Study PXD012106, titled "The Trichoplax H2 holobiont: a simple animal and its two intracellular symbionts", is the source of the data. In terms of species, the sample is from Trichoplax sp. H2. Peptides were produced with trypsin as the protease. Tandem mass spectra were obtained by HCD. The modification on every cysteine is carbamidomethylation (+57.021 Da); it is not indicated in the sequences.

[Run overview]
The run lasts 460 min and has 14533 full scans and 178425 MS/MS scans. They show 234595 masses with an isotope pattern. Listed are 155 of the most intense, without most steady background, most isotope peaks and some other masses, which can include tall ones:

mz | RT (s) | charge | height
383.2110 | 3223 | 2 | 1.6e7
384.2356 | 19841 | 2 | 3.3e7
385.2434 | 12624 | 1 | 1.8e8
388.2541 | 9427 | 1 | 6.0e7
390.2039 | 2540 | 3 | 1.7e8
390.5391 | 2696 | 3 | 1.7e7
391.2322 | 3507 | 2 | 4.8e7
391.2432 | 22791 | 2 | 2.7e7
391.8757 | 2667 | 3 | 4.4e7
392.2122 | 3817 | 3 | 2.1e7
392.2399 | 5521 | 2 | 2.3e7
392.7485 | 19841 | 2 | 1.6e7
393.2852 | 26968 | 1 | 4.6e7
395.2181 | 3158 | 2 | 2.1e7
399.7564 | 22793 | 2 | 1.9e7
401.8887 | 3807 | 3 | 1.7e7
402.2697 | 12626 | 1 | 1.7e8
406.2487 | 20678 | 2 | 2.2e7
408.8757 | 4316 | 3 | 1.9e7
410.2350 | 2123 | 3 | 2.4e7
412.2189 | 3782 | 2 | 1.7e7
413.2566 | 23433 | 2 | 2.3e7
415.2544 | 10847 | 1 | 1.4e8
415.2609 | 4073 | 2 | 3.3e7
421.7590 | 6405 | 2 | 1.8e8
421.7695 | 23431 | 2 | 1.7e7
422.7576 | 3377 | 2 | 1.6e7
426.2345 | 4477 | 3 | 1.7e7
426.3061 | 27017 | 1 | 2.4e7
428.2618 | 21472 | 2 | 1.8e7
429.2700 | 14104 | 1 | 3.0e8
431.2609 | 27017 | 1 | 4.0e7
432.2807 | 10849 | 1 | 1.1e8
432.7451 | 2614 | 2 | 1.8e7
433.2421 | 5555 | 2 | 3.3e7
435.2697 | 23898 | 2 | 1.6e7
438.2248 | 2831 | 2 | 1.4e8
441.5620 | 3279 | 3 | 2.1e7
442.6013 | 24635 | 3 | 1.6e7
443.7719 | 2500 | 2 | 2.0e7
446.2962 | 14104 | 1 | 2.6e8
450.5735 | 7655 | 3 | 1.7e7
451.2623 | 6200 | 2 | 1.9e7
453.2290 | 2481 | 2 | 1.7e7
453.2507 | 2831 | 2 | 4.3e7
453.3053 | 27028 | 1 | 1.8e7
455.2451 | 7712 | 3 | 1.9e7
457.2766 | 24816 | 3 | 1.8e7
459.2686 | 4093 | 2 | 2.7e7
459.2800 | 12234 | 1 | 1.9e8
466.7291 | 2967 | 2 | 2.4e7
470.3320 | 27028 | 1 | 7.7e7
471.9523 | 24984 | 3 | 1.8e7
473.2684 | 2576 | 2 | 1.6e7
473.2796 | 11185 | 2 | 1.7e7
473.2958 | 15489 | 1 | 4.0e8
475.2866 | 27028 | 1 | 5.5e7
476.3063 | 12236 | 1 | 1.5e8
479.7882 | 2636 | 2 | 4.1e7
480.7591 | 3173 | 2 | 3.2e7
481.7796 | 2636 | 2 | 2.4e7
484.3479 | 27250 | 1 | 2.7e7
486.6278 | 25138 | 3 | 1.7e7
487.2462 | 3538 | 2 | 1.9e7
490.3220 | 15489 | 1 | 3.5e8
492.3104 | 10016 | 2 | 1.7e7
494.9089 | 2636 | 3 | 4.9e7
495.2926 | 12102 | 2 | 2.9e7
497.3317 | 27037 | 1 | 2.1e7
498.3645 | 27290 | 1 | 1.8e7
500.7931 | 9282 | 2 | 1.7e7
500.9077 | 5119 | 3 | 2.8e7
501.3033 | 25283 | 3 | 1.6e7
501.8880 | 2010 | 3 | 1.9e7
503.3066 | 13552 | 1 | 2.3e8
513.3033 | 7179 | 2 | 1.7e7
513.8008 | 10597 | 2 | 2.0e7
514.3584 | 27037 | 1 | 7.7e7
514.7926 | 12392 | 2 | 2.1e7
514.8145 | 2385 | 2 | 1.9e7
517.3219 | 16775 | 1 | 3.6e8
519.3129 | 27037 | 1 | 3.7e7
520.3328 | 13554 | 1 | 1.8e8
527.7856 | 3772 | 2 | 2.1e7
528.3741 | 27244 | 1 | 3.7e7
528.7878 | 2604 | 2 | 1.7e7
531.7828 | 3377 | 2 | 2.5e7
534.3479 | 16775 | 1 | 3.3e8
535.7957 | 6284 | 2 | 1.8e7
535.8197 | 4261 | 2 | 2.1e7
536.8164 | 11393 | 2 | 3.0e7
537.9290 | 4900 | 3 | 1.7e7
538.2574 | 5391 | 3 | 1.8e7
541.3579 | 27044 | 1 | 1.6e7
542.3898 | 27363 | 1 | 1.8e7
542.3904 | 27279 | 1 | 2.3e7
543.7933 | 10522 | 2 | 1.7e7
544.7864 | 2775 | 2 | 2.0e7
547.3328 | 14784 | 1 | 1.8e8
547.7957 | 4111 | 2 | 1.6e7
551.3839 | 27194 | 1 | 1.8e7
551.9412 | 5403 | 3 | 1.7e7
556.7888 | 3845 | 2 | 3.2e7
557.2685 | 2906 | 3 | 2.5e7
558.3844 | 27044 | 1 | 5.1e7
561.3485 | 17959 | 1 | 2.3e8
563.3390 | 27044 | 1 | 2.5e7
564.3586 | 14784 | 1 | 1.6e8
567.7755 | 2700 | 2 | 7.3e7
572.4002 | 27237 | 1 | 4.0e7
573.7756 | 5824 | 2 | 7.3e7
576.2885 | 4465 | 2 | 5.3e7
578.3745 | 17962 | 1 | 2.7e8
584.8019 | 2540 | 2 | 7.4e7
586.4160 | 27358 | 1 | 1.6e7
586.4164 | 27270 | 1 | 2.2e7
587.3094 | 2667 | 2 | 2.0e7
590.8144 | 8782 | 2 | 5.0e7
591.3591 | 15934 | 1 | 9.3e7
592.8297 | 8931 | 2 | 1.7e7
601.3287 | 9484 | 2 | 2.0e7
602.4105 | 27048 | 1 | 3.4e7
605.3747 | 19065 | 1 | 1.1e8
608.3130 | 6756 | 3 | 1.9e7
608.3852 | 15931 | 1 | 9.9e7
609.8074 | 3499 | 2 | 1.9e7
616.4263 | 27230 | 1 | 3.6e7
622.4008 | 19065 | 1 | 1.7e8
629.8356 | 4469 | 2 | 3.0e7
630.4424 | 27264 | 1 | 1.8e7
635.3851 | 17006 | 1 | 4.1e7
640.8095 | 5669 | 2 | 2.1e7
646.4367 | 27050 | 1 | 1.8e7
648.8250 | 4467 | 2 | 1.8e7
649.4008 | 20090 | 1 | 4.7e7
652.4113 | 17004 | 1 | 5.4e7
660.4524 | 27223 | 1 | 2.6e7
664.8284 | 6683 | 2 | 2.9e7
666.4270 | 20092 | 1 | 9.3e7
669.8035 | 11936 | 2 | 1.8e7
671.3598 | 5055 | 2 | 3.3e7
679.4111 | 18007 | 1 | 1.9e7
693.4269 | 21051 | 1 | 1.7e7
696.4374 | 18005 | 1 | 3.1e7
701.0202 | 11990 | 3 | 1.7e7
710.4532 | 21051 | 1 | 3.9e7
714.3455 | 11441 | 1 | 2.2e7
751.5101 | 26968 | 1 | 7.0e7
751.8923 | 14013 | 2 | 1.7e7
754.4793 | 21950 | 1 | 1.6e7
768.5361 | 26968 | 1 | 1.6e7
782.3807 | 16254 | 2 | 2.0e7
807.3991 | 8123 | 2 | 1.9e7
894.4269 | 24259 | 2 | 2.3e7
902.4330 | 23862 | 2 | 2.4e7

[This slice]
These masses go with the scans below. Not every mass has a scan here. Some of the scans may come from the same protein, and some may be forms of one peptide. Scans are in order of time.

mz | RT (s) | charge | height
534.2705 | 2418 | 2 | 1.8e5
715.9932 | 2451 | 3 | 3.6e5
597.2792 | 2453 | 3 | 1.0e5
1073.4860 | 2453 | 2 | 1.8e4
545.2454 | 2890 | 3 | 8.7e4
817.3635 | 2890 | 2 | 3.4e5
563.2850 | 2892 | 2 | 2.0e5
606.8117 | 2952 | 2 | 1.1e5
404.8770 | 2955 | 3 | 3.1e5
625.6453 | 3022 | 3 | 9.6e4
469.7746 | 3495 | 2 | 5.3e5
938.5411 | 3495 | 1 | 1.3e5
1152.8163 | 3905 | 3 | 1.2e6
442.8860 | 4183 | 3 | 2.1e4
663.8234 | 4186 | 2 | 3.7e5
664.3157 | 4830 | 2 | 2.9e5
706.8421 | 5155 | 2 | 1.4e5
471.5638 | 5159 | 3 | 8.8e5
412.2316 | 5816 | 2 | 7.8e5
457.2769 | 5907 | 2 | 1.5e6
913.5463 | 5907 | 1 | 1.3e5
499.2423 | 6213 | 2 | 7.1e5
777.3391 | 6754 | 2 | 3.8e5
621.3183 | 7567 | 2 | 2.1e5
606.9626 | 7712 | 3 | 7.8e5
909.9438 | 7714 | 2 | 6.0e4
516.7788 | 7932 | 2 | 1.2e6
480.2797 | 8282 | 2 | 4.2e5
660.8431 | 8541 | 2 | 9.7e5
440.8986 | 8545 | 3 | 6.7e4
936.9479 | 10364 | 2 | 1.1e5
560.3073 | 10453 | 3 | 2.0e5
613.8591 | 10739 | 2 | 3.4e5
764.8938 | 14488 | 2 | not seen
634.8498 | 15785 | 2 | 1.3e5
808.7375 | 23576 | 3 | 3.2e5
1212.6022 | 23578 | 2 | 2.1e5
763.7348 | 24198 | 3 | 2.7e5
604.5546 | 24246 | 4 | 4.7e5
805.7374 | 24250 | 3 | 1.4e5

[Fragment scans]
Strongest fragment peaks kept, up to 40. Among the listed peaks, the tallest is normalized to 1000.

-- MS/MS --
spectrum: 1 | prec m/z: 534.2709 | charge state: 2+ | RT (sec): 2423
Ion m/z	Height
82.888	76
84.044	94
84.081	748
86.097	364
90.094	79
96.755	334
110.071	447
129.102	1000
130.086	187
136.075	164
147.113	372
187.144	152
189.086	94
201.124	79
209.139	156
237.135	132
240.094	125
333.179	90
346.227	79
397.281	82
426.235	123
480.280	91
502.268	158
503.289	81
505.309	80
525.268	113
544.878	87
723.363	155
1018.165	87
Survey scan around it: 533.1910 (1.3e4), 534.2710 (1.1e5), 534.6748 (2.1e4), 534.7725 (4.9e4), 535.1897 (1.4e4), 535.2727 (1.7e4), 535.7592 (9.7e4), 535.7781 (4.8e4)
Fragment ions: no ion series assigned
Ranked matches: no confident match

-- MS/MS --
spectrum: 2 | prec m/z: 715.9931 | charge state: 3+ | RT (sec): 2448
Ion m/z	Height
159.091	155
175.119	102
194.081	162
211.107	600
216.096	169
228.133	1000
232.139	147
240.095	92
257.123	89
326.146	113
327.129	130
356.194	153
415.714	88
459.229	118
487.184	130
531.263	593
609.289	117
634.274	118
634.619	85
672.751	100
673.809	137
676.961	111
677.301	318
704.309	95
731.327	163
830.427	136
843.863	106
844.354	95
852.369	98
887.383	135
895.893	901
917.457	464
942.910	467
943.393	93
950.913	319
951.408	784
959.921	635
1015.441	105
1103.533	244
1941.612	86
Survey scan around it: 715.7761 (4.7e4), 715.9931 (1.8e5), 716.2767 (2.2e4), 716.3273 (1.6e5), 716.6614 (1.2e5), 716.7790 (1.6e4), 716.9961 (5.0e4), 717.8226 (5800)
Fragment ions: 159.091 = imm(W), 175.119 = y1, 211.107 = b2-NH3, 216.096 = int. QS, 228.133 = b2, 232.139 = y2, 257.123 = int. QQ, 356.194 = b3, 415.714 = y8++, 459.229 = y9++, 531.263 = y5, 609.289 = y11++, 673.809 = y12++, 731.327 = y13++, 830.427 = y8, 843.863 = y15-NH3++, 852.369 = y15++, 887.383 = y16-NH3++, 895.893 = y16++, 917.457 = y9, 950.913 = y17-H2O++, 951.408 = y17-NH3++, 959.921 = y17++, 1015.441 = y18-NH3++, 1103.533 = y10
Ranked matches:
* VQQSQNDENWSGNKGNQGR (99%)
From: Eukaryotic translation initiation factor 3 subunit C (TRIADDRAFT_57236, B3RYW2, Trichoplax adhaerens)

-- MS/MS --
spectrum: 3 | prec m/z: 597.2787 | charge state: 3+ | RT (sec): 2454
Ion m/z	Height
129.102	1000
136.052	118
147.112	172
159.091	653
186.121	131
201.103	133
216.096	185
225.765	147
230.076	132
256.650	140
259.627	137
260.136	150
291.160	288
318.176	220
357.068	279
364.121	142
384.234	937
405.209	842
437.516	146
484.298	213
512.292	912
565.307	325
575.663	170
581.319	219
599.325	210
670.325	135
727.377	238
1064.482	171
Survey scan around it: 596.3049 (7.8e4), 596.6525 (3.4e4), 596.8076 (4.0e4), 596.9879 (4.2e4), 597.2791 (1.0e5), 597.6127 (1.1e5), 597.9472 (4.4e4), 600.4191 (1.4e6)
Fragment ions: 129.102 = y1-H2O, 147.112 = y1, 159.091 = imm(W), 216.096 = int. QS, 230.076 = int. ND, 256.650 = b4++, 291.160 = b5-H2O++, 318.176 = y3, 384.234 = b3, 405.209 = y4, 484.298 = a4, 512.292 = b4, 581.319 = b5-H2O, 599.325 = b5, 727.377 = b6
Ranked matches:
* RVQQSQNDENWSGNK (99%)
From: Eukaryotic translation initiation factor 3 subunit C (TRIADDRAFT_57236, B3RYW2, Trichoplax adhaerens)

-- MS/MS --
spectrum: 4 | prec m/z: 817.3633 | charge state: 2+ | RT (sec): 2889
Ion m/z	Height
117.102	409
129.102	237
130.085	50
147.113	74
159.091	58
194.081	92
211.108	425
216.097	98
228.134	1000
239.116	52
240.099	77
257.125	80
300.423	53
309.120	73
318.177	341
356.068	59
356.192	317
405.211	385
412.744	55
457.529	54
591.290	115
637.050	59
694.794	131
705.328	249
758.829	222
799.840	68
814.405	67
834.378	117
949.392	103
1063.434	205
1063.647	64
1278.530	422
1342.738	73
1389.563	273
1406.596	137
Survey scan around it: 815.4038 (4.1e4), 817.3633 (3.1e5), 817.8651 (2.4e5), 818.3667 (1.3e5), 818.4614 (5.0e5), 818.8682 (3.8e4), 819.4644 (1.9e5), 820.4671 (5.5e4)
Compared with scan 3, this peptide measures about 156.10 Da lighter. Recurring here: scan 3's y1, y3 and y4. Moved by the same mass: that scan's b3 to 228.134 (b2 here), b4 to 356.192 (b3 here).
Fragment ions: 129.102 = y1-H2O, 130.085 = y1-NH3, 147.113 = y1, 159.091 = imm(W), 211.108 = b2-NH3, 216.097 = int. QS, 228.134 = b2, 257.125 = int. QQ, 318.177 = y3, 356.192 = b3, 405.211 = y4, 591.290 = y5, 694.794 = y12-H2O++, 705.328 = y6, 758.829 = y13-H2O++, 834.378 = y7, 949.392 = y8, 1063.434 = y9, 1278.530 = y11, 1389.563 = y12-NH3, 1406.596 = y12
Ranked matches:
* VQQSQNDENWSGNK (99%)
From: Eukaryotic translation initiation factor 3 subunit C (TRIADDRAFT_57236, B3RYW2, Trichoplax adhaerens)

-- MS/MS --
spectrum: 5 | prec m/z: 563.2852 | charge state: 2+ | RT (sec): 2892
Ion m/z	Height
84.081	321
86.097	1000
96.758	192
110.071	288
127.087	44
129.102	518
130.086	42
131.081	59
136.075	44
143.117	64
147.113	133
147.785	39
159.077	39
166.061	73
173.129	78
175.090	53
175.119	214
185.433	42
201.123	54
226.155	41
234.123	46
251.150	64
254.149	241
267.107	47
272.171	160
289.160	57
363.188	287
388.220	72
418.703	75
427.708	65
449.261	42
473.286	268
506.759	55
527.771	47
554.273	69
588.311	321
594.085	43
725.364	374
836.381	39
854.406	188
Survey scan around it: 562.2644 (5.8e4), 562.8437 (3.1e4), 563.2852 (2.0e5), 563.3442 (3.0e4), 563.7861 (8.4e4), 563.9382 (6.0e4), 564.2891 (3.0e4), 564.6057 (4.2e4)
Fragment ions: 86.097 = imm(L/I), 110.071 = imm(H), 131.081 = a2, 159.077 = b2, 173.129 = int. SI-CO, 175.119 = y1, 201.123 = int. SI, 254.149 = b3-H2O, 267.107 = int. EH, 289.160 = y2, 363.188 = y6++, 418.703 = y7-H2O++, 427.708 = y7++, 473.286 = y4, 527.771 = y9++, 554.273 = p-H2O++, 588.311 = y5, 725.364 = y6, 854.406 = y7
Ranked matches:
* ASIEHDAINR (99%)
From: Uncharacterized protein (TRIADDRAFT_24598, B3RUE9, Trichoplax adhaerens)

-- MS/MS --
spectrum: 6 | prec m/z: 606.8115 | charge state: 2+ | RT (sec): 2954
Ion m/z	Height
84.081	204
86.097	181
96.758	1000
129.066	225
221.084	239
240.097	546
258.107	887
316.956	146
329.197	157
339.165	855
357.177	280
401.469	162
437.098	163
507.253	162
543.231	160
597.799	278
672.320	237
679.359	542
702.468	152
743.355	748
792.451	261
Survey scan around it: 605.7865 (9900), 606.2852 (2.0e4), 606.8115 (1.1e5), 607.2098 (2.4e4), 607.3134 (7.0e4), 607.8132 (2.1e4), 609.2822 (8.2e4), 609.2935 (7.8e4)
Fragment ions: 86.097 = imm(L/I), 240.097 = b2-H2O, 258.107 = b2, 339.165 = b3-H2O, 357.177 = b3, 597.799 = p-H2O++, 672.320 = y6, 679.359 = y7-CH4SO, 743.355 = y7, 792.451 = y8-CH4SO
Ranked matches:
* EQVIAAAHAM(ox)R (90%)
From: Eukaryotic translation initiation factor 3 subunit C (TRIADDRAFT_57236, B3RYW2, Trichoplax adhaerens)

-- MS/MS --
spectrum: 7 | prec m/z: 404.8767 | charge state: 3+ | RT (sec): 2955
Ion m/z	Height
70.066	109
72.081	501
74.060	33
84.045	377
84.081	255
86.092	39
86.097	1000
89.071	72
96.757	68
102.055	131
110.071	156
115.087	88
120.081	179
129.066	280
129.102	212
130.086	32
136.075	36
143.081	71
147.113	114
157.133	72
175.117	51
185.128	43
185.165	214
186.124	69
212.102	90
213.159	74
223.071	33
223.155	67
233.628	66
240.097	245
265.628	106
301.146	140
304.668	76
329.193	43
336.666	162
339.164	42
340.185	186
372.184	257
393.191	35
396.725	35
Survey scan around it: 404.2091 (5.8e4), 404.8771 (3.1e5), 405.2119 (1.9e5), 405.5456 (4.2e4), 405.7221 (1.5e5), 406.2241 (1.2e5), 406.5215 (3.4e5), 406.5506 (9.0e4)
Fragment ions: 72.081 = imm(V), 84.045 = imm(E-H2O), 86.097 = imm(L/I), 102.055 = a1, 110.071 = imm(H), 115.087 = int. AA-CO, 143.081 = int. AA, 157.133 = int. IA-CO, 175.117 = y1, 185.128 = int. IA, 185.165 = int. VI-CO, 213.159 = int. VI, 233.628 = y4-CH4SO++, 240.097 = b2-H2O, 265.628 = y4++, 301.146 = y5++, 304.668 = y6-CH4SO++, 329.193 = y3-CH4SO, 336.666 = y6++, 339.164 = b3-H2O, 340.185 = y7-CH4SO++, 372.184 = y7++, 393.191 = y3
Ranked matches:
* EQVIAAAHAM(ox)R (99%)
From: Eukaryotic translation initiation factor 3 subunit C (TRIADDRAFT_57236, B3RYW2, Trichoplax adhaerens)

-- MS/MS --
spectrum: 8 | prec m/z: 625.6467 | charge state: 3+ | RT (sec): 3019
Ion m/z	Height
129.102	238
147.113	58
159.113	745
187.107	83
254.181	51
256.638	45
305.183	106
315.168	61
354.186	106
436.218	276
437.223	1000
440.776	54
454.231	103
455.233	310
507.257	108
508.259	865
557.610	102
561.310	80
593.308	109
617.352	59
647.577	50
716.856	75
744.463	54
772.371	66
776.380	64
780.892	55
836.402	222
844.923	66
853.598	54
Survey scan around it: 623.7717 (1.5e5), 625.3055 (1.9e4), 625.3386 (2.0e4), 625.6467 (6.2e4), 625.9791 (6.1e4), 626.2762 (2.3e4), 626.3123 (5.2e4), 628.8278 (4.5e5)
Fragment ions: 129.102 = y1-H2O, 147.113 = y1, 159.113 = a2, 187.107 = b2, 305.183 = y3, 315.168 = b3, 716.856 = y13++, 772.371 = y14-NH3++, 776.380 = y7, 780.892 = y14++, 836.402 = y15-NH3++, 844.923 = y15++
Ranked matches:
* SVQQNNSNKVDNLESAK (90%)
From: Aftiphilin clathrin-binding box domain-containing protein (TRIADDRAFT_64337, B3SAJ4, Trichoplax adhaerens)

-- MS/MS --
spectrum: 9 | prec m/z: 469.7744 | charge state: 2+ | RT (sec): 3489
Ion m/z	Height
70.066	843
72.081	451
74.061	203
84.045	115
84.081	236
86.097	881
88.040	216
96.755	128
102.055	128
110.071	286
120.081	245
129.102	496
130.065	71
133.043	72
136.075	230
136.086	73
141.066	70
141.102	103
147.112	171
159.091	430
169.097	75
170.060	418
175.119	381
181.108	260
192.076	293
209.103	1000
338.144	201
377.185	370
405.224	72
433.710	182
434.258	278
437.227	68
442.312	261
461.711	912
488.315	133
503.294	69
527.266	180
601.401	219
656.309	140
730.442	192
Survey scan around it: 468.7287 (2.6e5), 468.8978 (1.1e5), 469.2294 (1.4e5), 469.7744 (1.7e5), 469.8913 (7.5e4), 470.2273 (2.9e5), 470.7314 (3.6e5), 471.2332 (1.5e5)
Fragment ions: 72.081 = imm(V), 74.061 = imm(T), 84.045 = imm(E-H2O), 86.097 = imm(L/I), 102.055 = imm(E), 110.071 = imm(H), 175.119 = y1, 181.108 = a2, 209.103 = b2, 338.144 = b3, 434.258 = y7++, 488.315 = y4, 601.401 = y5, 730.442 = y6
Ranked matches:
* AHEIVLTR (99%)
From: Uncharacterized protein (TRIADDRAFT_24598, B3RUE9, Trichoplax adhaerens)

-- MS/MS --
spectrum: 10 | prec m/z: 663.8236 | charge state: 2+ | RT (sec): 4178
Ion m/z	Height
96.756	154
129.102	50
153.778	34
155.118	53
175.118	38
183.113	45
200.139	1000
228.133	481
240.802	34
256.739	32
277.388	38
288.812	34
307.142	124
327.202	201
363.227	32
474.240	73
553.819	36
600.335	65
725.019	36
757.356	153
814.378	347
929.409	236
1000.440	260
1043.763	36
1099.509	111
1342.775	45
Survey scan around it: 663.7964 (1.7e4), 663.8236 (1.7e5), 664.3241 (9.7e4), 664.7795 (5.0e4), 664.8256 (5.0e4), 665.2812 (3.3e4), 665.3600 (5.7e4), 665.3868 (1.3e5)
Fragment ions: 175.118 = y1, 200.139 = a2, 228.133 = b2, 327.202 = b3, 474.240 = y4, 757.356 = y7, 814.378 = y8, 929.409 = y9, 1000.440 = y10, 1099.509 = y11
Ranked matches:
* NIVADGPADQNGR (99%)
From: Uncharacterized protein (TRIADDRAFT_24598, B3RUE9, Trichoplax adhaerens)

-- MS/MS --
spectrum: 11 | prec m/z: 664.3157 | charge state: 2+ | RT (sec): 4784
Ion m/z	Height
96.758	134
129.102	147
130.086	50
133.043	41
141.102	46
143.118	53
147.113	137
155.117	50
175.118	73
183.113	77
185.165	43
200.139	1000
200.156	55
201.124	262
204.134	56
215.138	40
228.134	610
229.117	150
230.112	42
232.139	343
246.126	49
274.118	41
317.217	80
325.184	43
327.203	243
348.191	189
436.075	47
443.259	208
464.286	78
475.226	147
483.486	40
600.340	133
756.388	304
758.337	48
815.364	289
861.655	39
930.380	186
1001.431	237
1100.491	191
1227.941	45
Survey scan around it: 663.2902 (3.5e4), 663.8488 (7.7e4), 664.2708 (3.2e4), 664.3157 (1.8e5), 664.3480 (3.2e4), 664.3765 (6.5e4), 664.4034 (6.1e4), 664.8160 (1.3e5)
Compared with scan 10, this peptide measures about 0.98 Da heavier. Recurring here: that scan's b2, b3 and y1. Shifted by that mass: scan 10's y4 to 475.226, y7 to 758.337, y8 to 815.364, y9 to 930.380, y10 to 1001.431.
Fragment ions: 175.118 = y1, 200.139 = a2, 228.134 = b2, 232.139 = y2, 327.203 = b3, 475.226 = y4, 758.337 = y7, 815.364 = y8, 930.380 = y9, 1001.431 = y10, 1100.491 = y11
Ranked matches:
* NIVADGPADQN(deam)GR (98%)
From: Uncharacterized protein (TRIADDRAFT_24598, B3RUE9, Trichoplax adhaerens)

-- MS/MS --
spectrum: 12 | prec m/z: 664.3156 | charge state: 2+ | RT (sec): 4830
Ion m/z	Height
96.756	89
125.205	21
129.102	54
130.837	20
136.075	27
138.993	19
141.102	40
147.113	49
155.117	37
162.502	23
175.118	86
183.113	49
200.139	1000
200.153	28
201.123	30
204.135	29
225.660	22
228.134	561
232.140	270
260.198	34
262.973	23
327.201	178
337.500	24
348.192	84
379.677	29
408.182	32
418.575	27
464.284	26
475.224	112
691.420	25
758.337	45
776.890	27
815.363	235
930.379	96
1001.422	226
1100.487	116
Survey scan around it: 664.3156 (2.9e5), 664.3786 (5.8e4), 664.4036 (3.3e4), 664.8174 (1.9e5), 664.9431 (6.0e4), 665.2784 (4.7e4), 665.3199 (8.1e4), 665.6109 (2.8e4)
The same precursor as scan 11. The peaks in common include scan 11's y1, y2, y4, y7, y8, y9, y10 and y11.
Fragment ions: 175.118 = y1, 200.139 = a2, 228.134 = b2, 232.140 = y2, 327.201 = b3, 379.677 = y7++, 408.182 = y8++, 475.224 = y4, 758.337 = y7, 815.363 = y8, 930.379 = y9, 1001.422 = y10, 1100.487 = y11
Ranked matches:
* NIVADGPADQN(deam)GR (98%)
From: Uncharacterized protein (TRIADDRAFT_24598, B3RUE9, Trichoplax adhaerens)

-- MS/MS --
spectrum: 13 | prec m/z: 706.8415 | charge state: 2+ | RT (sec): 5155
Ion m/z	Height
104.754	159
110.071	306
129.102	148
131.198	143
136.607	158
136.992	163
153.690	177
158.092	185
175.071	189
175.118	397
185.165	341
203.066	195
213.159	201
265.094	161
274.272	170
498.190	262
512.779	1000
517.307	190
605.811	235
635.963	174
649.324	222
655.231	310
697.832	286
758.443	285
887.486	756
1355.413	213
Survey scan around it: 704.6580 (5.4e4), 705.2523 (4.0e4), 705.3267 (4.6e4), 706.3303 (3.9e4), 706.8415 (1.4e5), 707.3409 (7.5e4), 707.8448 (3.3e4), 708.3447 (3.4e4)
Fragment ions: 110.071 = imm(H), 158.092 = y1-NH3, 175.071 = a2, 175.118 = y1, 203.066 = b2, 512.779 = y8++, 517.307 = y4, 605.811 = y10++, 649.324 = y11++, 655.231 = b6, 697.832 = p-H2O++, 758.443 = y6, 887.486 = y7
Ranked matches:
* DSADHELQQTIR (99%)
From: Uncharacterized protein (TRIADDRAFT_24598, B3RUE9, Trichoplax adhaerens)

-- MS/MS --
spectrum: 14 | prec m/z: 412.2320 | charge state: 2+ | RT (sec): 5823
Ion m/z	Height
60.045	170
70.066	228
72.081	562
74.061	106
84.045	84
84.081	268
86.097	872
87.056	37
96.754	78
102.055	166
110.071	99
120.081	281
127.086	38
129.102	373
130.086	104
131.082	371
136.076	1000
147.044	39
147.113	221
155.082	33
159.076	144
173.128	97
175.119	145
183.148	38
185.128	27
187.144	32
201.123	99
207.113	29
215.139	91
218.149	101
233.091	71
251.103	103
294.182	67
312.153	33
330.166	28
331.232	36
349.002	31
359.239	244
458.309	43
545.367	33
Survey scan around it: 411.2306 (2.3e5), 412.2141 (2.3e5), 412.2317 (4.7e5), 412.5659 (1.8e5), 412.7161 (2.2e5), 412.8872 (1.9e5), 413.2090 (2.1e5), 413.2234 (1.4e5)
Fragment ions: 74.061 = imm(T), 84.081 = imm(K-NH3), 86.097 = imm(L/I), 129.102 = y1-H2O, 130.086 = y1-NH3, 136.076 = imm(Y), 147.113 = y1, 201.123 = y2-NH3, 218.149 = y2, 251.103 = a2, 312.153 = int. DTL-H2O, 330.166 = int. DTL, 331.232 = y3, 545.367 = y5
Ranked matches:
* YDTLLAK (95%)
From: Eukaryotic translation initiation factor 3 subunit C (TRIADDRAFT_57236, B3RYW2, Trichoplax adhaerens)

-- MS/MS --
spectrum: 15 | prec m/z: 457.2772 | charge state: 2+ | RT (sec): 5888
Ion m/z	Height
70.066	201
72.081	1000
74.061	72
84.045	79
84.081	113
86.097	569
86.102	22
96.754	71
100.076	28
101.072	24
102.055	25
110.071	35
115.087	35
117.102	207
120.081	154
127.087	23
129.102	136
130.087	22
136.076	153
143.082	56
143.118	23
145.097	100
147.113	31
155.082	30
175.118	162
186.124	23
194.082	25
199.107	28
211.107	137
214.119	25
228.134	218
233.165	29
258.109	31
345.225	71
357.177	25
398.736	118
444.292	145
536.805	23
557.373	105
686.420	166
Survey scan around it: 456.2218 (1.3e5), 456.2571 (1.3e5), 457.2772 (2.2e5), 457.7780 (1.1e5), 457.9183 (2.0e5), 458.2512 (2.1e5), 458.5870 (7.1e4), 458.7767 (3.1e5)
Fragment ions: 72.081 = imm(V), 84.045 = imm(E-H2O), 86.097 = imm(L/I), 101.072 = imm(Q), 102.055 = imm(E), 175.118 = y1, 211.107 = b2-NH3, 228.134 = b2, 258.109 = int. QE, 345.225 = y3, 357.177 = b3, 398.736 = y7-H2O++, 444.292 = y4, 557.373 = y5, 686.420 = y6
Ranked matches:
* VQEIVAVR (99%)
From: Eukaryotic translation initiation factor 3 subunit C (TRIADDRAFT_57236, B3RYW2, Trichoplax adhaerens)

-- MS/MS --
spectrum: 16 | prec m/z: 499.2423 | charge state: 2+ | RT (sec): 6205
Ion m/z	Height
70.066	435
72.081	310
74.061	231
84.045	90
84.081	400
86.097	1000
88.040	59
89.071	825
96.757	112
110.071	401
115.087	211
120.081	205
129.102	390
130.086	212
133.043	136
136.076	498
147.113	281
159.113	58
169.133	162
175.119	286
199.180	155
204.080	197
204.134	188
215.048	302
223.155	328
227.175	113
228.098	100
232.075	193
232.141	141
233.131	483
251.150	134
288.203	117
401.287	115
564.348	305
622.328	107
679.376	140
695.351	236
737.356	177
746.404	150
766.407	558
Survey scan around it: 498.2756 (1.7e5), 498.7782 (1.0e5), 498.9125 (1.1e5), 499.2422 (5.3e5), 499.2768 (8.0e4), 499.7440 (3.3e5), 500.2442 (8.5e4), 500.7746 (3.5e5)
Fragment ions: 86.097 = imm(L/I), 88.040 = imm(D), 133.043 = imm(C(cam)), 136.076 = imm(Y), 175.119 = y1, 204.080 = a2, 232.075 = b2, 288.203 = y2, 401.287 = y3, 564.348 = y4, 679.376 = y5, 766.407 = y6
Ranked matches:
* ACSDYILR (99%)
From: Eukaryotic translation initiation factor 3 subunit C (TRIADDRAFT_57236, B3RYW2, Trichoplax adhaerens)

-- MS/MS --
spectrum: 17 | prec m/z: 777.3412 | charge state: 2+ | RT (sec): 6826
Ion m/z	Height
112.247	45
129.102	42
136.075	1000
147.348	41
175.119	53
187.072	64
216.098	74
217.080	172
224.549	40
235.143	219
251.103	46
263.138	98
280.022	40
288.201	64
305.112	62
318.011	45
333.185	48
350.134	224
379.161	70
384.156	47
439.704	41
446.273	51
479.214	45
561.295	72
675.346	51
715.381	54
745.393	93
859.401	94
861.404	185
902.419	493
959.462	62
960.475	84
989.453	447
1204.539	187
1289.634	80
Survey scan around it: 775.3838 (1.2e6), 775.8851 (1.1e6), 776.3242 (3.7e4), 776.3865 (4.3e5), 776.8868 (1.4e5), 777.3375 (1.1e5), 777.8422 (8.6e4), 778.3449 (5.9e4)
Fragment ions: 136.075 = imm(Y), 175.119 = y1, 187.072 = b2, 216.098 = int. SQ, 251.103 = int. YS, 333.185 = y3, 350.134 = b3, 379.161 = int. YSQ, 446.273 = y4, 561.295 = y5, 902.419 = y8, 989.453 = y9, 1204.539 = y11
Ranked matches:
* DAYSQSPDEDLASR (99%)
From: Uncharacterized protein (TRIADDRAFT_24598, B3RUE9, Trichoplax adhaerens)

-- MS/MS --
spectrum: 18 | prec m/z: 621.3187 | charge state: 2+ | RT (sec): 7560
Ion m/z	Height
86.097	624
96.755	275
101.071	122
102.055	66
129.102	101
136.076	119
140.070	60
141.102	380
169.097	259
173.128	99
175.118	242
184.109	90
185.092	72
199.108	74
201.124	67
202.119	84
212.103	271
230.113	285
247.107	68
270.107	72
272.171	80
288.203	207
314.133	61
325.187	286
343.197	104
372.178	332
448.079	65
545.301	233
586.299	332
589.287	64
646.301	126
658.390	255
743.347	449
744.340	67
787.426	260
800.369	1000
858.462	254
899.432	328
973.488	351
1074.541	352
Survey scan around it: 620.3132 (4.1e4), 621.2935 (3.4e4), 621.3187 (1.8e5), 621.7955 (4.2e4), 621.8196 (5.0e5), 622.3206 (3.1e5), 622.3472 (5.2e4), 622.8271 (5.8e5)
Fragment ions: 86.097 = imm(L/I), 101.071 = a1, 102.055 = imm(E), 175.118 = y1, 202.119 = a2, 212.103 = b2-H2O, 230.113 = b2, 325.187 = b3-H2O, 343.197 = b3, 372.178 = y6++, 646.301 = y5, 743.347 = y6, 800.369 = y7, 899.432 = y8
Ranked matches:
* QTLVGPPENMR (99%)
From: Eukaryotic translation initiation factor 3 subunit C (TRIADDRAFT_57236, B3RYW2, Trichoplax adhaerens)
Probable co-eluting peptide: APTDAEIQELR, 2+, precursor 621.82. Ions: 169.097 = b2, 288.203 = y2, 545.301 = y4, 658.390 = y5, 787.426 = y6, 858.462 = y7, 973.488 = y8, 1074.541 = y9

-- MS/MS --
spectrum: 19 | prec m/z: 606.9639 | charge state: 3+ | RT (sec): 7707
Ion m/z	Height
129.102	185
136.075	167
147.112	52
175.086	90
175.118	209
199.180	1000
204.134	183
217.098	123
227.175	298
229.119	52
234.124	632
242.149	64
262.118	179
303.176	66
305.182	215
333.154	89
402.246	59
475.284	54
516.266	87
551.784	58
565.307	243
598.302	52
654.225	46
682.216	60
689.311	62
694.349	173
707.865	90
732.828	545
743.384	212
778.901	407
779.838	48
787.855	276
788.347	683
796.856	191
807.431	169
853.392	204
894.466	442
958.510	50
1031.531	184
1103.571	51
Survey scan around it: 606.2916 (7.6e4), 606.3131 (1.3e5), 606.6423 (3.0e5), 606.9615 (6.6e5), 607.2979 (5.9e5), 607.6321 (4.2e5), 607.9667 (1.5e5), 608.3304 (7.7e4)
Fragment ions: 136.075 = imm(Y), 175.118 = y1, 199.180 = a2, 227.175 = b2, 242.149 = int. LQ, 303.176 = y2, 402.246 = y3, 516.266 = y8++, 551.784 = y9++, 565.307 = y4, 689.311 = y11++, 694.349 = y5, 732.828 = y12++, 787.855 = y13-H2O++, 796.856 = y13++, 807.431 = y6, 853.392 = y14++, 894.466 = y7, 1031.531 = y8
Ranked matches:
* ILQSCDAHSLEYVQR (99%)
From: Eukaryotic translation initiation factor 3 subunit C (TRIADDRAFT_57236, B3RYW2, Trichoplax adhaerens)

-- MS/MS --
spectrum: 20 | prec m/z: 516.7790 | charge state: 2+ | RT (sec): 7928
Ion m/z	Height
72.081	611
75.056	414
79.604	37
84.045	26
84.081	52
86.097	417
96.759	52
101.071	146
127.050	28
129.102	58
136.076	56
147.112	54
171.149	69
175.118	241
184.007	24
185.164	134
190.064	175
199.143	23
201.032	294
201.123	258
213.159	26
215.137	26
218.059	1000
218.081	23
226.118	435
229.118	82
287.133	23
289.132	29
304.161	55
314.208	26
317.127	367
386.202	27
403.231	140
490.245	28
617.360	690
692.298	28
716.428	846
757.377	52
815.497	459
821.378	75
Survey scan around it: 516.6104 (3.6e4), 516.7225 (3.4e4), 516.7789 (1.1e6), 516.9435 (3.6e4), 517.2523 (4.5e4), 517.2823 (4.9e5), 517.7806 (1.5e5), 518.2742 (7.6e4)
Fragment ions: 72.081 = imm(V), 84.045 = imm(E-H2O), 86.097 = imm(L/I), 171.149 = int. VV-CO, 175.118 = y1, 185.164 = int. LV-CO, 190.064 = a2, 199.143 = int. VV, 201.123 = int. VT, 213.159 = int. LV, 215.137 = int. TL, 218.059 = b2, 229.118 = int. VE, 287.133 = y2-NH3, 289.132 = a3, 304.161 = y2, 314.208 = int. VTL, 317.127 = b3, 386.202 = y3-NH3, 403.231 = y3, 617.360 = y5, 716.428 = y6, 815.497 = y7
Ranked matches:
* GCVVTLVER (99%)
From: Eukaryotic translation initiation factor 3 subunit C (TRIADDRAFT_57236, B3RYW2, Trichoplax adhaerens)

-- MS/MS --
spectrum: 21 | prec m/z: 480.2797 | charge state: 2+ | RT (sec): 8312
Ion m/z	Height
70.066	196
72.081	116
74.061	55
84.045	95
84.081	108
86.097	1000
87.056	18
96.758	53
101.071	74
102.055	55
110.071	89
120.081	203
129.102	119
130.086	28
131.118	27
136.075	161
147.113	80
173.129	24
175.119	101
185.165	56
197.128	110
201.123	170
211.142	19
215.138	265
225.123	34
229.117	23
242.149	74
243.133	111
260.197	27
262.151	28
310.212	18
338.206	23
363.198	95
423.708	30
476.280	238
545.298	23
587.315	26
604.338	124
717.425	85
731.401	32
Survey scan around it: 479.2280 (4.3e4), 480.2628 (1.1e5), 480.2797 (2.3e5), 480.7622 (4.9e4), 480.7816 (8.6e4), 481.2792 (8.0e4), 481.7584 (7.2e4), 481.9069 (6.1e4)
Fragment ions: 74.061 = imm(T), 84.045 = imm(E-H2O), 86.097 = imm(L/I), 101.071 = imm(Q), 102.055 = a1, 175.119 = y1, 215.138 = a2, 225.123 = b2-H2O, 242.149 = int. LQ, 243.133 = b2, 262.151 = y2, 338.206 = b3-H2O, 363.198 = y3, 476.280 = y4, 587.315 = y5-NH3, 604.338 = y5, 717.425 = y6
Ranked matches:
* ELLQITSR (99%)
From: Eukaryotic translation initiation factor 3 subunit C (TRIADDRAFT_57236, B3RYW2, Trichoplax adhaerens)

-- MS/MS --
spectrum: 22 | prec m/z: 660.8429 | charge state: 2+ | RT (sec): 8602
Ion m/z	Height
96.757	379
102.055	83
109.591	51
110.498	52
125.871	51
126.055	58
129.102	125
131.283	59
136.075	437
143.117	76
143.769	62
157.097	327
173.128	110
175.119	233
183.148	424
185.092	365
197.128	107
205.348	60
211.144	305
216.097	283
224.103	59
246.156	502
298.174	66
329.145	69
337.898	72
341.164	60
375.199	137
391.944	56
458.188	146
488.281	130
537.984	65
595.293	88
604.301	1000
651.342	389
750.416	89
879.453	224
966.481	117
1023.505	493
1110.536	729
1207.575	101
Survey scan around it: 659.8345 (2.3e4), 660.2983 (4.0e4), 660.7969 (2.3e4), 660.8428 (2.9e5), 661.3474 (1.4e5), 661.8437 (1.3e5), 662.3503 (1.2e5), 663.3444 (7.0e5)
Fragment ions: 102.055 = imm(E), 136.075 = imm(Y), 157.097 = int. PS-CO, 175.119 = y1, 183.148 = a2, 185.092 = int. PS, 211.144 = b2, 246.156 = y2, 298.174 = b3, 329.145 = int. PSGS, 375.199 = y3, 458.188 = int. PSGSE, 488.281 = y4, 595.293 = y11-H2O++, 604.301 = y11++, 651.342 = y5, 750.416 = y6, 879.453 = y7, 966.481 = y8, 1023.505 = y9, 1110.536 = y10, 1207.575 = y11
Ranked matches:
* IPSGSEVYIEAR (99%)
From: Uncharacterized protein (TRIADDRAFT_24598, B3RUE9, Trichoplax adhaerens)

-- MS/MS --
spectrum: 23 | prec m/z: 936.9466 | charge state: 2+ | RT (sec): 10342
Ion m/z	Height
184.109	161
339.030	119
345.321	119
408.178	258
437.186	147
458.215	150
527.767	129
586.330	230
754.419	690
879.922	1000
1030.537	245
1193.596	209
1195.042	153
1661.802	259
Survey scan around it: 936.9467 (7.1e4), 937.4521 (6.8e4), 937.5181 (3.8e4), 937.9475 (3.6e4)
Fragment ions: 184.109 = a2, 586.330 = y5, 754.419 = y7, 879.922 = y15++, 1030.537 = y9, 1193.596 = y10, 1661.802 = y14
Ranked matches:
* NPPQNEYFEPAPSNLR (90%)
From: Uncharacterized protein (TRIADDRAFT_24598, B3RUE9, Trichoplax adhaerens)

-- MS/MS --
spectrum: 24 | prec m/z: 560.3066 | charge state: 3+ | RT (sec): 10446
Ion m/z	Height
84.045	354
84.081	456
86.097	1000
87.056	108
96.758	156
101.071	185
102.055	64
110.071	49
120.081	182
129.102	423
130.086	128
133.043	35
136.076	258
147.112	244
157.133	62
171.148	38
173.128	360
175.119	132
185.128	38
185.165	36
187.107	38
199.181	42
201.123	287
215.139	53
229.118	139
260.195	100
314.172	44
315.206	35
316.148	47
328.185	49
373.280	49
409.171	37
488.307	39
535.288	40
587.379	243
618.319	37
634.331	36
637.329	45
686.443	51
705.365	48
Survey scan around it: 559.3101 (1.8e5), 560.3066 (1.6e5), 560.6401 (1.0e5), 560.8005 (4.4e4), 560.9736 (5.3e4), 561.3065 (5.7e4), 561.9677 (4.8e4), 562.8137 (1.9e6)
Fragment ions: 84.045 = imm(Q-NH3), 84.081 = imm(K-NH3), 86.097 = imm(L/I), 87.056 = imm(N), 101.071 = imm(Q), 129.102 = y1-H2O, 130.086 = y1-NH3, 136.076 = imm(Y), 147.112 = y1, 260.195 = y2, 314.172 = int. DVV, 315.206 = b3, 328.185 = int. VDL, 373.280 = y3, 409.171 = int. SGYT, 488.307 = y4, 535.288 = b5, 587.379 = y5, 618.319 = b6-H2O, 686.443 = y6
Ranked matches:
* KVSGYTQNDVVDLIK (99%)
From: Uncharacterized protein (TRIADDRAFT_24598, B3RUE9, Trichoplax adhaerens)

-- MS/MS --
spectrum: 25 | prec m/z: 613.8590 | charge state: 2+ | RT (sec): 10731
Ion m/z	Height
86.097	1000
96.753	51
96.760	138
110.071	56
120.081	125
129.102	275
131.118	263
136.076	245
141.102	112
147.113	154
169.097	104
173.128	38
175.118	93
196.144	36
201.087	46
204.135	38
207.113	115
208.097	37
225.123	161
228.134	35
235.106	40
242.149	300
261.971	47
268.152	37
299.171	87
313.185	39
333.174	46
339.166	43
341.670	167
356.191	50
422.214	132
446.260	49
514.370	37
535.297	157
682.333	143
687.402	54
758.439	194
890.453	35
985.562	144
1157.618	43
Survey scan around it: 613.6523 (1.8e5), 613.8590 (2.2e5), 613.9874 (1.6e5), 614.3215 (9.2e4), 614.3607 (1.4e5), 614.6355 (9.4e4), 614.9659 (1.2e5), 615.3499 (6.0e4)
Fragment ions: 86.097 = imm(L/I), 129.102 = y1-H2O, 147.113 = y1, 225.123 = b2-NH3, 228.134 = int. NL, 242.149 = b2, 299.171 = int. NLA, 313.185 = int. AIQ, 333.174 = y3, 339.166 = b3-NH3, 356.191 = b3, 446.260 = y4, 687.402 = y6, 758.439 = y7, 985.562 = y9
Ranked matches:
* LQNLAIQIADK (99%)
From: Eukaryotic translation initiation factor 3 subunit C (TRIADDRAFT_57236, B3RYW2, Trichoplax adhaerens)
Probable co-eluting peptide: HGNLLM(ox)PAVNINDSVTK, 3+, precursor 613.65. Ions: 422.214 = b4, 535.297 = b5, 682.333 = b6, 890.453 = y8, 1157.618 = y11

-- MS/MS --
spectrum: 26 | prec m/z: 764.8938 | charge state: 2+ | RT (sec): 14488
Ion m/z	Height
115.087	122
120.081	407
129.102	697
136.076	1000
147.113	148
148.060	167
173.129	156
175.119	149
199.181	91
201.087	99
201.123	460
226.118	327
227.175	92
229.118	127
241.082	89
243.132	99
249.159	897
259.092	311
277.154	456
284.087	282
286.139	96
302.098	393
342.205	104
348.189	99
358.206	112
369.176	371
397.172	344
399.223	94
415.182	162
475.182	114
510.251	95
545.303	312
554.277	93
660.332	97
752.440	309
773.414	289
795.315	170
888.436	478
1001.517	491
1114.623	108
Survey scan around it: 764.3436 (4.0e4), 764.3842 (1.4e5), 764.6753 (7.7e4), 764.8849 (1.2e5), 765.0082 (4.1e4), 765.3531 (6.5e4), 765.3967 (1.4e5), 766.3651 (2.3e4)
Fragment ions: 129.102 = y1-H2O, 147.113 = y1, 284.087 = b3-H2O, 286.139 = int. GDL, 302.098 = b3, 342.205 = int. DLL, 397.172 = b4-H2O, 399.223 = int. GDLL, 415.182 = b4, 510.251 = b5-H2O, 545.303 = y5, 660.332 = y6, 773.414 = y7, 888.436 = y8, 1001.517 = y9, 1114.623 = y10
Ranked matches:
* EGDLLLDIDGQNVK (99%)
From: Uncharacterized protein (TRIADDRAFT_24598, B3RUE9, Trichoplax adhaerens)

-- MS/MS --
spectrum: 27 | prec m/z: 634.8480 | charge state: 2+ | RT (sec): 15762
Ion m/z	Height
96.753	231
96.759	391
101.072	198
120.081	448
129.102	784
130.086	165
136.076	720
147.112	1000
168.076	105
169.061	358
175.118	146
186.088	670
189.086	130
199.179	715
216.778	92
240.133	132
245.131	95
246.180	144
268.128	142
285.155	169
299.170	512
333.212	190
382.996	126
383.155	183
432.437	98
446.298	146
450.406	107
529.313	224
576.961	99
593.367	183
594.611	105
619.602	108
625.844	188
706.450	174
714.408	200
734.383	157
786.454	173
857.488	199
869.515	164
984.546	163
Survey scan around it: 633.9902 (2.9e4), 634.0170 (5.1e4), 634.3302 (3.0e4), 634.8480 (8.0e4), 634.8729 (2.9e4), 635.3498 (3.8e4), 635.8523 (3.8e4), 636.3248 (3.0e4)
Fragment ions: 101.072 = a1, 120.081 = imm(F), 129.102 = y1-H2O, 130.086 = y1-NH3, 136.076 = imm(Y), 147.112 = y1, 168.076 = b2-H2O, 169.061 = b2-NH3, 186.088 = b2, 246.180 = y2, 268.128 = b3-NH3, 285.155 = b3, 333.212 = y3, 383.155 = b4-NH3, 446.298 = y4, 593.367 = y5, 625.844 = p-H2O++, 706.450 = y6, 869.515 = y7, 984.546 = y8
Ranked matches:
* QGVDYLFLSVK (99%)
From: Uncharacterized protein (TRIADDRAFT_24598, B3RUE9, Trichoplax adhaerens)

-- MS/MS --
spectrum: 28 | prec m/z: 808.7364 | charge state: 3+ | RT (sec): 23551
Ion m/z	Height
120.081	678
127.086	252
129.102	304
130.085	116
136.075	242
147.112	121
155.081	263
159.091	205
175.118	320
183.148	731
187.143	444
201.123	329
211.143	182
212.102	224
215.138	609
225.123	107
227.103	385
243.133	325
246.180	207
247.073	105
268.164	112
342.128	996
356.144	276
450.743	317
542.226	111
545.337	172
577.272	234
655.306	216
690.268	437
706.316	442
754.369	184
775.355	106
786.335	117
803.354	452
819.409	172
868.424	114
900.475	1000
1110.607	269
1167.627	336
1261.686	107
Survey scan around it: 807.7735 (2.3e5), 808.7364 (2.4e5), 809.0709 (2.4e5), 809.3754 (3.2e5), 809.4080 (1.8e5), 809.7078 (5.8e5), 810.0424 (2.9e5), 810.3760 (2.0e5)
Fragment ions: 120.081 = imm(F), 129.102 = y1-H2O, 130.085 = y1-NH3, 147.112 = y1, 159.091 = imm(W), 212.102 = b2, 246.180 = y2, 268.164 = int. LGP, 342.128 = int. PED, 356.144 = int. PEE, 450.743 = y7++, 542.226 = int. PEEW, 545.337 = y4, 655.306 = int. PEEWI, 690.268 = b6, 754.369 = int. PEEWIV, 775.355 = a7, 786.335 = b7-NH3, 803.354 = b7, 900.475 = y7, 1110.607 = y9, 1167.627 = y10
Ranked matches:
* NPEFSDIPEDLGPLPEEWIVK (90%)
From: Uncharacterized protein (TRIADDRAFT_24598, B3RUE9, Trichoplax adhaerens)

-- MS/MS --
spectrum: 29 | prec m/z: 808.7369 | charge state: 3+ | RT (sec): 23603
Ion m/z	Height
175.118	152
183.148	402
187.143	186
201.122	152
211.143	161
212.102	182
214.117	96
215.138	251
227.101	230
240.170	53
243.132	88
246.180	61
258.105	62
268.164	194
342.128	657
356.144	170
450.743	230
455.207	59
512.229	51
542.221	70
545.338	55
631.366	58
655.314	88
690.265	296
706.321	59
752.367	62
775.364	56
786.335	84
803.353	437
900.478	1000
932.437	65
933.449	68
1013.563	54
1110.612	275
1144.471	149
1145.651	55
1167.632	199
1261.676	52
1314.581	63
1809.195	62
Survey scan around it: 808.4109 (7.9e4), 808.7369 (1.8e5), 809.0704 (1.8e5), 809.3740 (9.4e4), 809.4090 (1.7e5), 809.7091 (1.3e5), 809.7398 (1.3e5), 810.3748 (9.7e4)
Same precursor as scan 28. Recurring here: scan 28's b6, b7, y2, y4, y7, y7++, y9 and y10.
Fragment ions: 183.148 = int. IP-CO, 211.143 = int. IP, 212.102 = b2, 227.101 = int. PE, 246.180 = y2, 268.164 = int. LGP, 342.128 = int. PED, 356.144 = int. PEE, 450.743 = y7++, 455.207 = int. DIPE, 512.229 = int. PEDLG, 542.221 = int. PEEW, 545.338 = y4, 690.265 = b6, 803.353 = b7, 900.478 = y7, 1013.563 = y8, 1110.612 = y9, 1144.471 = b10, 1167.632 = y10, 1314.581 = b12
Ranked matches:
* NPEFSDIPEDLGPLPEEWIVK (99%)
From: Uncharacterized protein (TRIADDRAFT_24598, B3RUE9, Trichoplax adhaerens)

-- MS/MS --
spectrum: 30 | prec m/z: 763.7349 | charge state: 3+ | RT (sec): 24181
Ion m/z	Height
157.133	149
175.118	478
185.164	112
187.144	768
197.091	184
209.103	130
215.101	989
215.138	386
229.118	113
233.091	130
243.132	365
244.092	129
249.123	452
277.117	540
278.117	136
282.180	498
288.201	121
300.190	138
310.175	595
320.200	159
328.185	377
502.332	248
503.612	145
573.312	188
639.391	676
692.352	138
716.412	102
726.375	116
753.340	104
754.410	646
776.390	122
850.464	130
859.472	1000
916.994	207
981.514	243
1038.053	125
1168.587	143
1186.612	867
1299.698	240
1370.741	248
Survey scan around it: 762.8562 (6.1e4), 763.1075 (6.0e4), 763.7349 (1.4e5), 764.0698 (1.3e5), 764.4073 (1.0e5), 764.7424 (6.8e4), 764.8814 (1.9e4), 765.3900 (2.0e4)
Fragment ions: 175.118 = y1, 187.144 = int. TL-CO, 197.091 = b2-H2O, 209.103 = int. HA, 215.101 = b2, 215.138 = int. TL, 229.118 = int. DL, 243.132 = int. LE, 288.201 = y2, 300.190 = a3, 310.175 = b3-H2O, 320.200 = y5++, 328.185 = b3, 502.332 = y4, 639.391 = y5, 754.410 = y6, 850.464 = y7-NH3, 859.472 = y15++, 916.994 = y16++, 981.514 = y17++, 1038.053 = y18++, 1186.612 = y10, 1299.698 = y11, 1370.741 = y12
Ranked matches:
* (ac)-ATLEDPLHAIGFDLDHTLIR (99%)
From: 5'-nucleotidase domain-containing protein 1 (TRIADDRAFT_56708, B3RWD2, Trichoplax adhaerens)

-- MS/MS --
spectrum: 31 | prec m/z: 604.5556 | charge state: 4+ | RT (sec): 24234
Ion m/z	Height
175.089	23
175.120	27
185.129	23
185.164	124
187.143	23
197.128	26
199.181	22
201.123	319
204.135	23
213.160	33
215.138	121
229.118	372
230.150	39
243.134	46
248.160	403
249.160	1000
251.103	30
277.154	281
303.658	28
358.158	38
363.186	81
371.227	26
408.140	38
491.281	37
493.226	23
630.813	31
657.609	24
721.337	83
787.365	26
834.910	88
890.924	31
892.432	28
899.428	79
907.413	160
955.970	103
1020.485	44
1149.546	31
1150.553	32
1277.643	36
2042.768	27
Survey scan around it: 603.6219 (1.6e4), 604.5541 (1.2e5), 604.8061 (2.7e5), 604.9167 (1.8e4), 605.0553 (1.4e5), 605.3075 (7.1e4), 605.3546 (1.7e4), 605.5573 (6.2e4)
Fragment ions: 185.164 = int. LV-CO, 201.123 = int. VE-CO, 213.160 = int. LV, 215.138 = int. EL-CO, 229.118 = int. VE, 230.150 = y2-H2O, 243.134 = int. EL, 248.160 = y2, 249.160 = a2, 277.154 = b2, 303.658 = y5++, 358.158 = int. LED, 363.186 = y3, 371.227 = int. IKE, 408.140 = int. EDY, 491.281 = y4, 630.813 = y10-NH3++, 721.337 = y6, 834.910 = y13++, 890.924 = y14-NH3++, 899.428 = y14++, 907.413 = y7, 955.970 = y15++, 1020.485 = y8, 1149.546 = y9, 1150.553 = y9 M+1, 1277.643 = y10
Ranked matches:
* YLVELEDYIKEIWDDKDTK (99%)
From: Eukaryotic translation initiation factor 3 subunit C (TRIADDRAFT_57236, B3RYW2, Trichoplax adhaerens)

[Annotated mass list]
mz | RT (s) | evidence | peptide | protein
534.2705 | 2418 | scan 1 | unlabelled | -
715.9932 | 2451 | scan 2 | VQQSQNDENWSGNKGNQGR | Eukaryotic translation initiation factor 3 subunit C (B3RYW2)
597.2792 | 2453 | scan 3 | RVQQSQNDENWSGNK | Eukaryotic translation initiation factor 3 subunit C (B3RYW2)
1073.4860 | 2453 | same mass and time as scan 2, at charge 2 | VQQSQNDENWSGNKGNQGR | Eukaryotic translation initiation factor 3 subunit C (B3RYW2)
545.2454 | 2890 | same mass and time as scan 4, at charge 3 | VQQSQNDENWSGNK | Eukaryotic translation initiation factor 3 subunit C (B3RYW2)
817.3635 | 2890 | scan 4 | VQQSQNDENWSGNK | Eukaryotic translation initiation factor 3 subunit C (B3RYW2)
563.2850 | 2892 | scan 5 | ASIEHDAINR | Uncharacterized protein (B3RUE9)
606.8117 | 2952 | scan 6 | EQVIAAAHAM(ox)R | Eukaryotic translation initiation factor 3 subunit C (B3RYW2)
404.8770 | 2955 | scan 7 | EQVIAAAHAM(ox)R | Eukaryotic translation initiation factor 3 subunit C (B3RYW2)
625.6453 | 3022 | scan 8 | SVQQNNSNKVDNLESAK | Aftiphilin clathrin-binding box domain-containing protein (B3SAJ4)
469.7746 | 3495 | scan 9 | AHEIVLTR | Uncharacterized protein (B3RUE9)
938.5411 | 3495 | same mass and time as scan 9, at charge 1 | AHEIVLTR | Uncharacterized protein (B3RUE9)
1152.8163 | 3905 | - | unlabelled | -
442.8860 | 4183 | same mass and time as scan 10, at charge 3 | NIVADGPADQNGR | Uncharacterized protein (B3RUE9)
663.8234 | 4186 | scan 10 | NIVADGPADQNGR | Uncharacterized protein (B3RUE9)
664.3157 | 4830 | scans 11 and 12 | NIVADGPADQN(deam)GR | Uncharacterized protein (B3RUE9)
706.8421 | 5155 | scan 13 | DSADHELQQTIR | Uncharacterized protein (B3RUE9)
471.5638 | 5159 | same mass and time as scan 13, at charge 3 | DSADHELQQTIR | Uncharacterized protein (B3RUE9)
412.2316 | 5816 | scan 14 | YDTLLAK | Eukaryotic translation initiation factor 3 subunit C (B3RYW2)
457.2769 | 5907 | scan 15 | VQEIVAVR | Eukaryotic translation initiation factor 3 subunit C (B3RYW2)
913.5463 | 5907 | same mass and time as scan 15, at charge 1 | VQEIVAVR | Eukaryotic translation initiation factor 3 subunit C (B3RYW2)
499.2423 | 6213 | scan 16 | ACSDYILR | Eukaryotic translation initiation factor 3 subunit C (B3RYW2)
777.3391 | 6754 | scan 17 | DAYSQSPDEDLASR | Uncharacterized protein (B3RUE9)
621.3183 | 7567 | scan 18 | QTLVGPPENMR | Eukaryotic translation initiation factor 3 subunit C (B3RYW2)
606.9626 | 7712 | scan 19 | ILQSCDAHSLEYVQR | Eukaryotic translation initiation factor 3 subunit C (B3RYW2)
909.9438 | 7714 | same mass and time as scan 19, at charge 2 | ILQSCDAHSLEYVQR | Eukaryotic translation initiation factor 3 subunit C (B3RYW2)
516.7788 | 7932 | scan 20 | GCVVTLVER | Eukaryotic translation initiation factor 3 subunit C (B3RYW2)
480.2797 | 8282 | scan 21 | ELLQITSR | Eukaryotic translation initiation factor 3 subunit C (B3RYW2)
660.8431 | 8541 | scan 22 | IPSGSEVYIEAR | Uncharacterized protein (B3RUE9)
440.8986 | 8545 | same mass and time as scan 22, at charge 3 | IPSGSEVYIEAR | Uncharacterized protein (B3RUE9)
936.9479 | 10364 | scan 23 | NPPQNEYFEPAPSNLR | Uncharacterized protein (B3RUE9)
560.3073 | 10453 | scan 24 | KVSGYTQNDVVDLIK | Uncharacterized protein (B3RUE9)
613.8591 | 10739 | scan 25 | LQNLAIQIADK | Eukaryotic translation initiation factor 3 subunit C (B3RYW2)
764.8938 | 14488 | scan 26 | EGDLLLDIDGQNVK | Uncharacterized protein (B3RUE9)
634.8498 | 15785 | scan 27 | QGVDYLFLSVK | Uncharacterized protein (B3RUE9)
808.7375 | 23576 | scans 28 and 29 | NPEFSDIPEDLGPLPEEWIVK | Uncharacterized protein (B3RUE9)
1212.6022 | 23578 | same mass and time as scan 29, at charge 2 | NPEFSDIPEDLGPLPEEWIVK | Uncharacterized protein (B3RUE9)
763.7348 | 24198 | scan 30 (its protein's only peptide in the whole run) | (ac)-ATLEDPLHAIGFDLDHTLIR | 5'-nucleotidase domain-containing protein 1 (B3RWD2) (rests on one peptide)
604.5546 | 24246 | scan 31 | YLVELEDYIKEIWDDKDTK | Eukaryotic translation initiation factor 3 subunit C (B3RYW2)
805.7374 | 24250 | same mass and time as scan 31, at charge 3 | YLVELEDYIKEIWDDKDTK | Eukaryotic translation initiation factor 3 subunit C (B3RYW2)

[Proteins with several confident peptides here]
- Scans 2, 3, 4, 6, 7, 14, 15, 16, 18, 19, 20, 21, 25 and 31: 13 peptides of Eukaryotic translation initiation factor 3 subunit C (TRIADDRAFT_57236, B3RYW2, Trichoplax adhaerens). These scans cover residues 91-109, 291-298, 314-321, 401-409, 417-431, 474-480, 685-706, 712-719, 809-819 and 858-877 of its 893 residues.
- Scans 5, 9, 10, 11, 12, 13, 17, 22, 23, 24, 26, 27, 28 and 29: 11 peptides of Uncharacterized protein (TRIADDRAFT_24598, B3RUE9, Trichoplax adhaerens). These scans cover residues 14-21, 71-85, 117-128, 149-159, 220-240, 320-333, 385-397, 427-438, 475-500 and 551-564 of its 597 residues.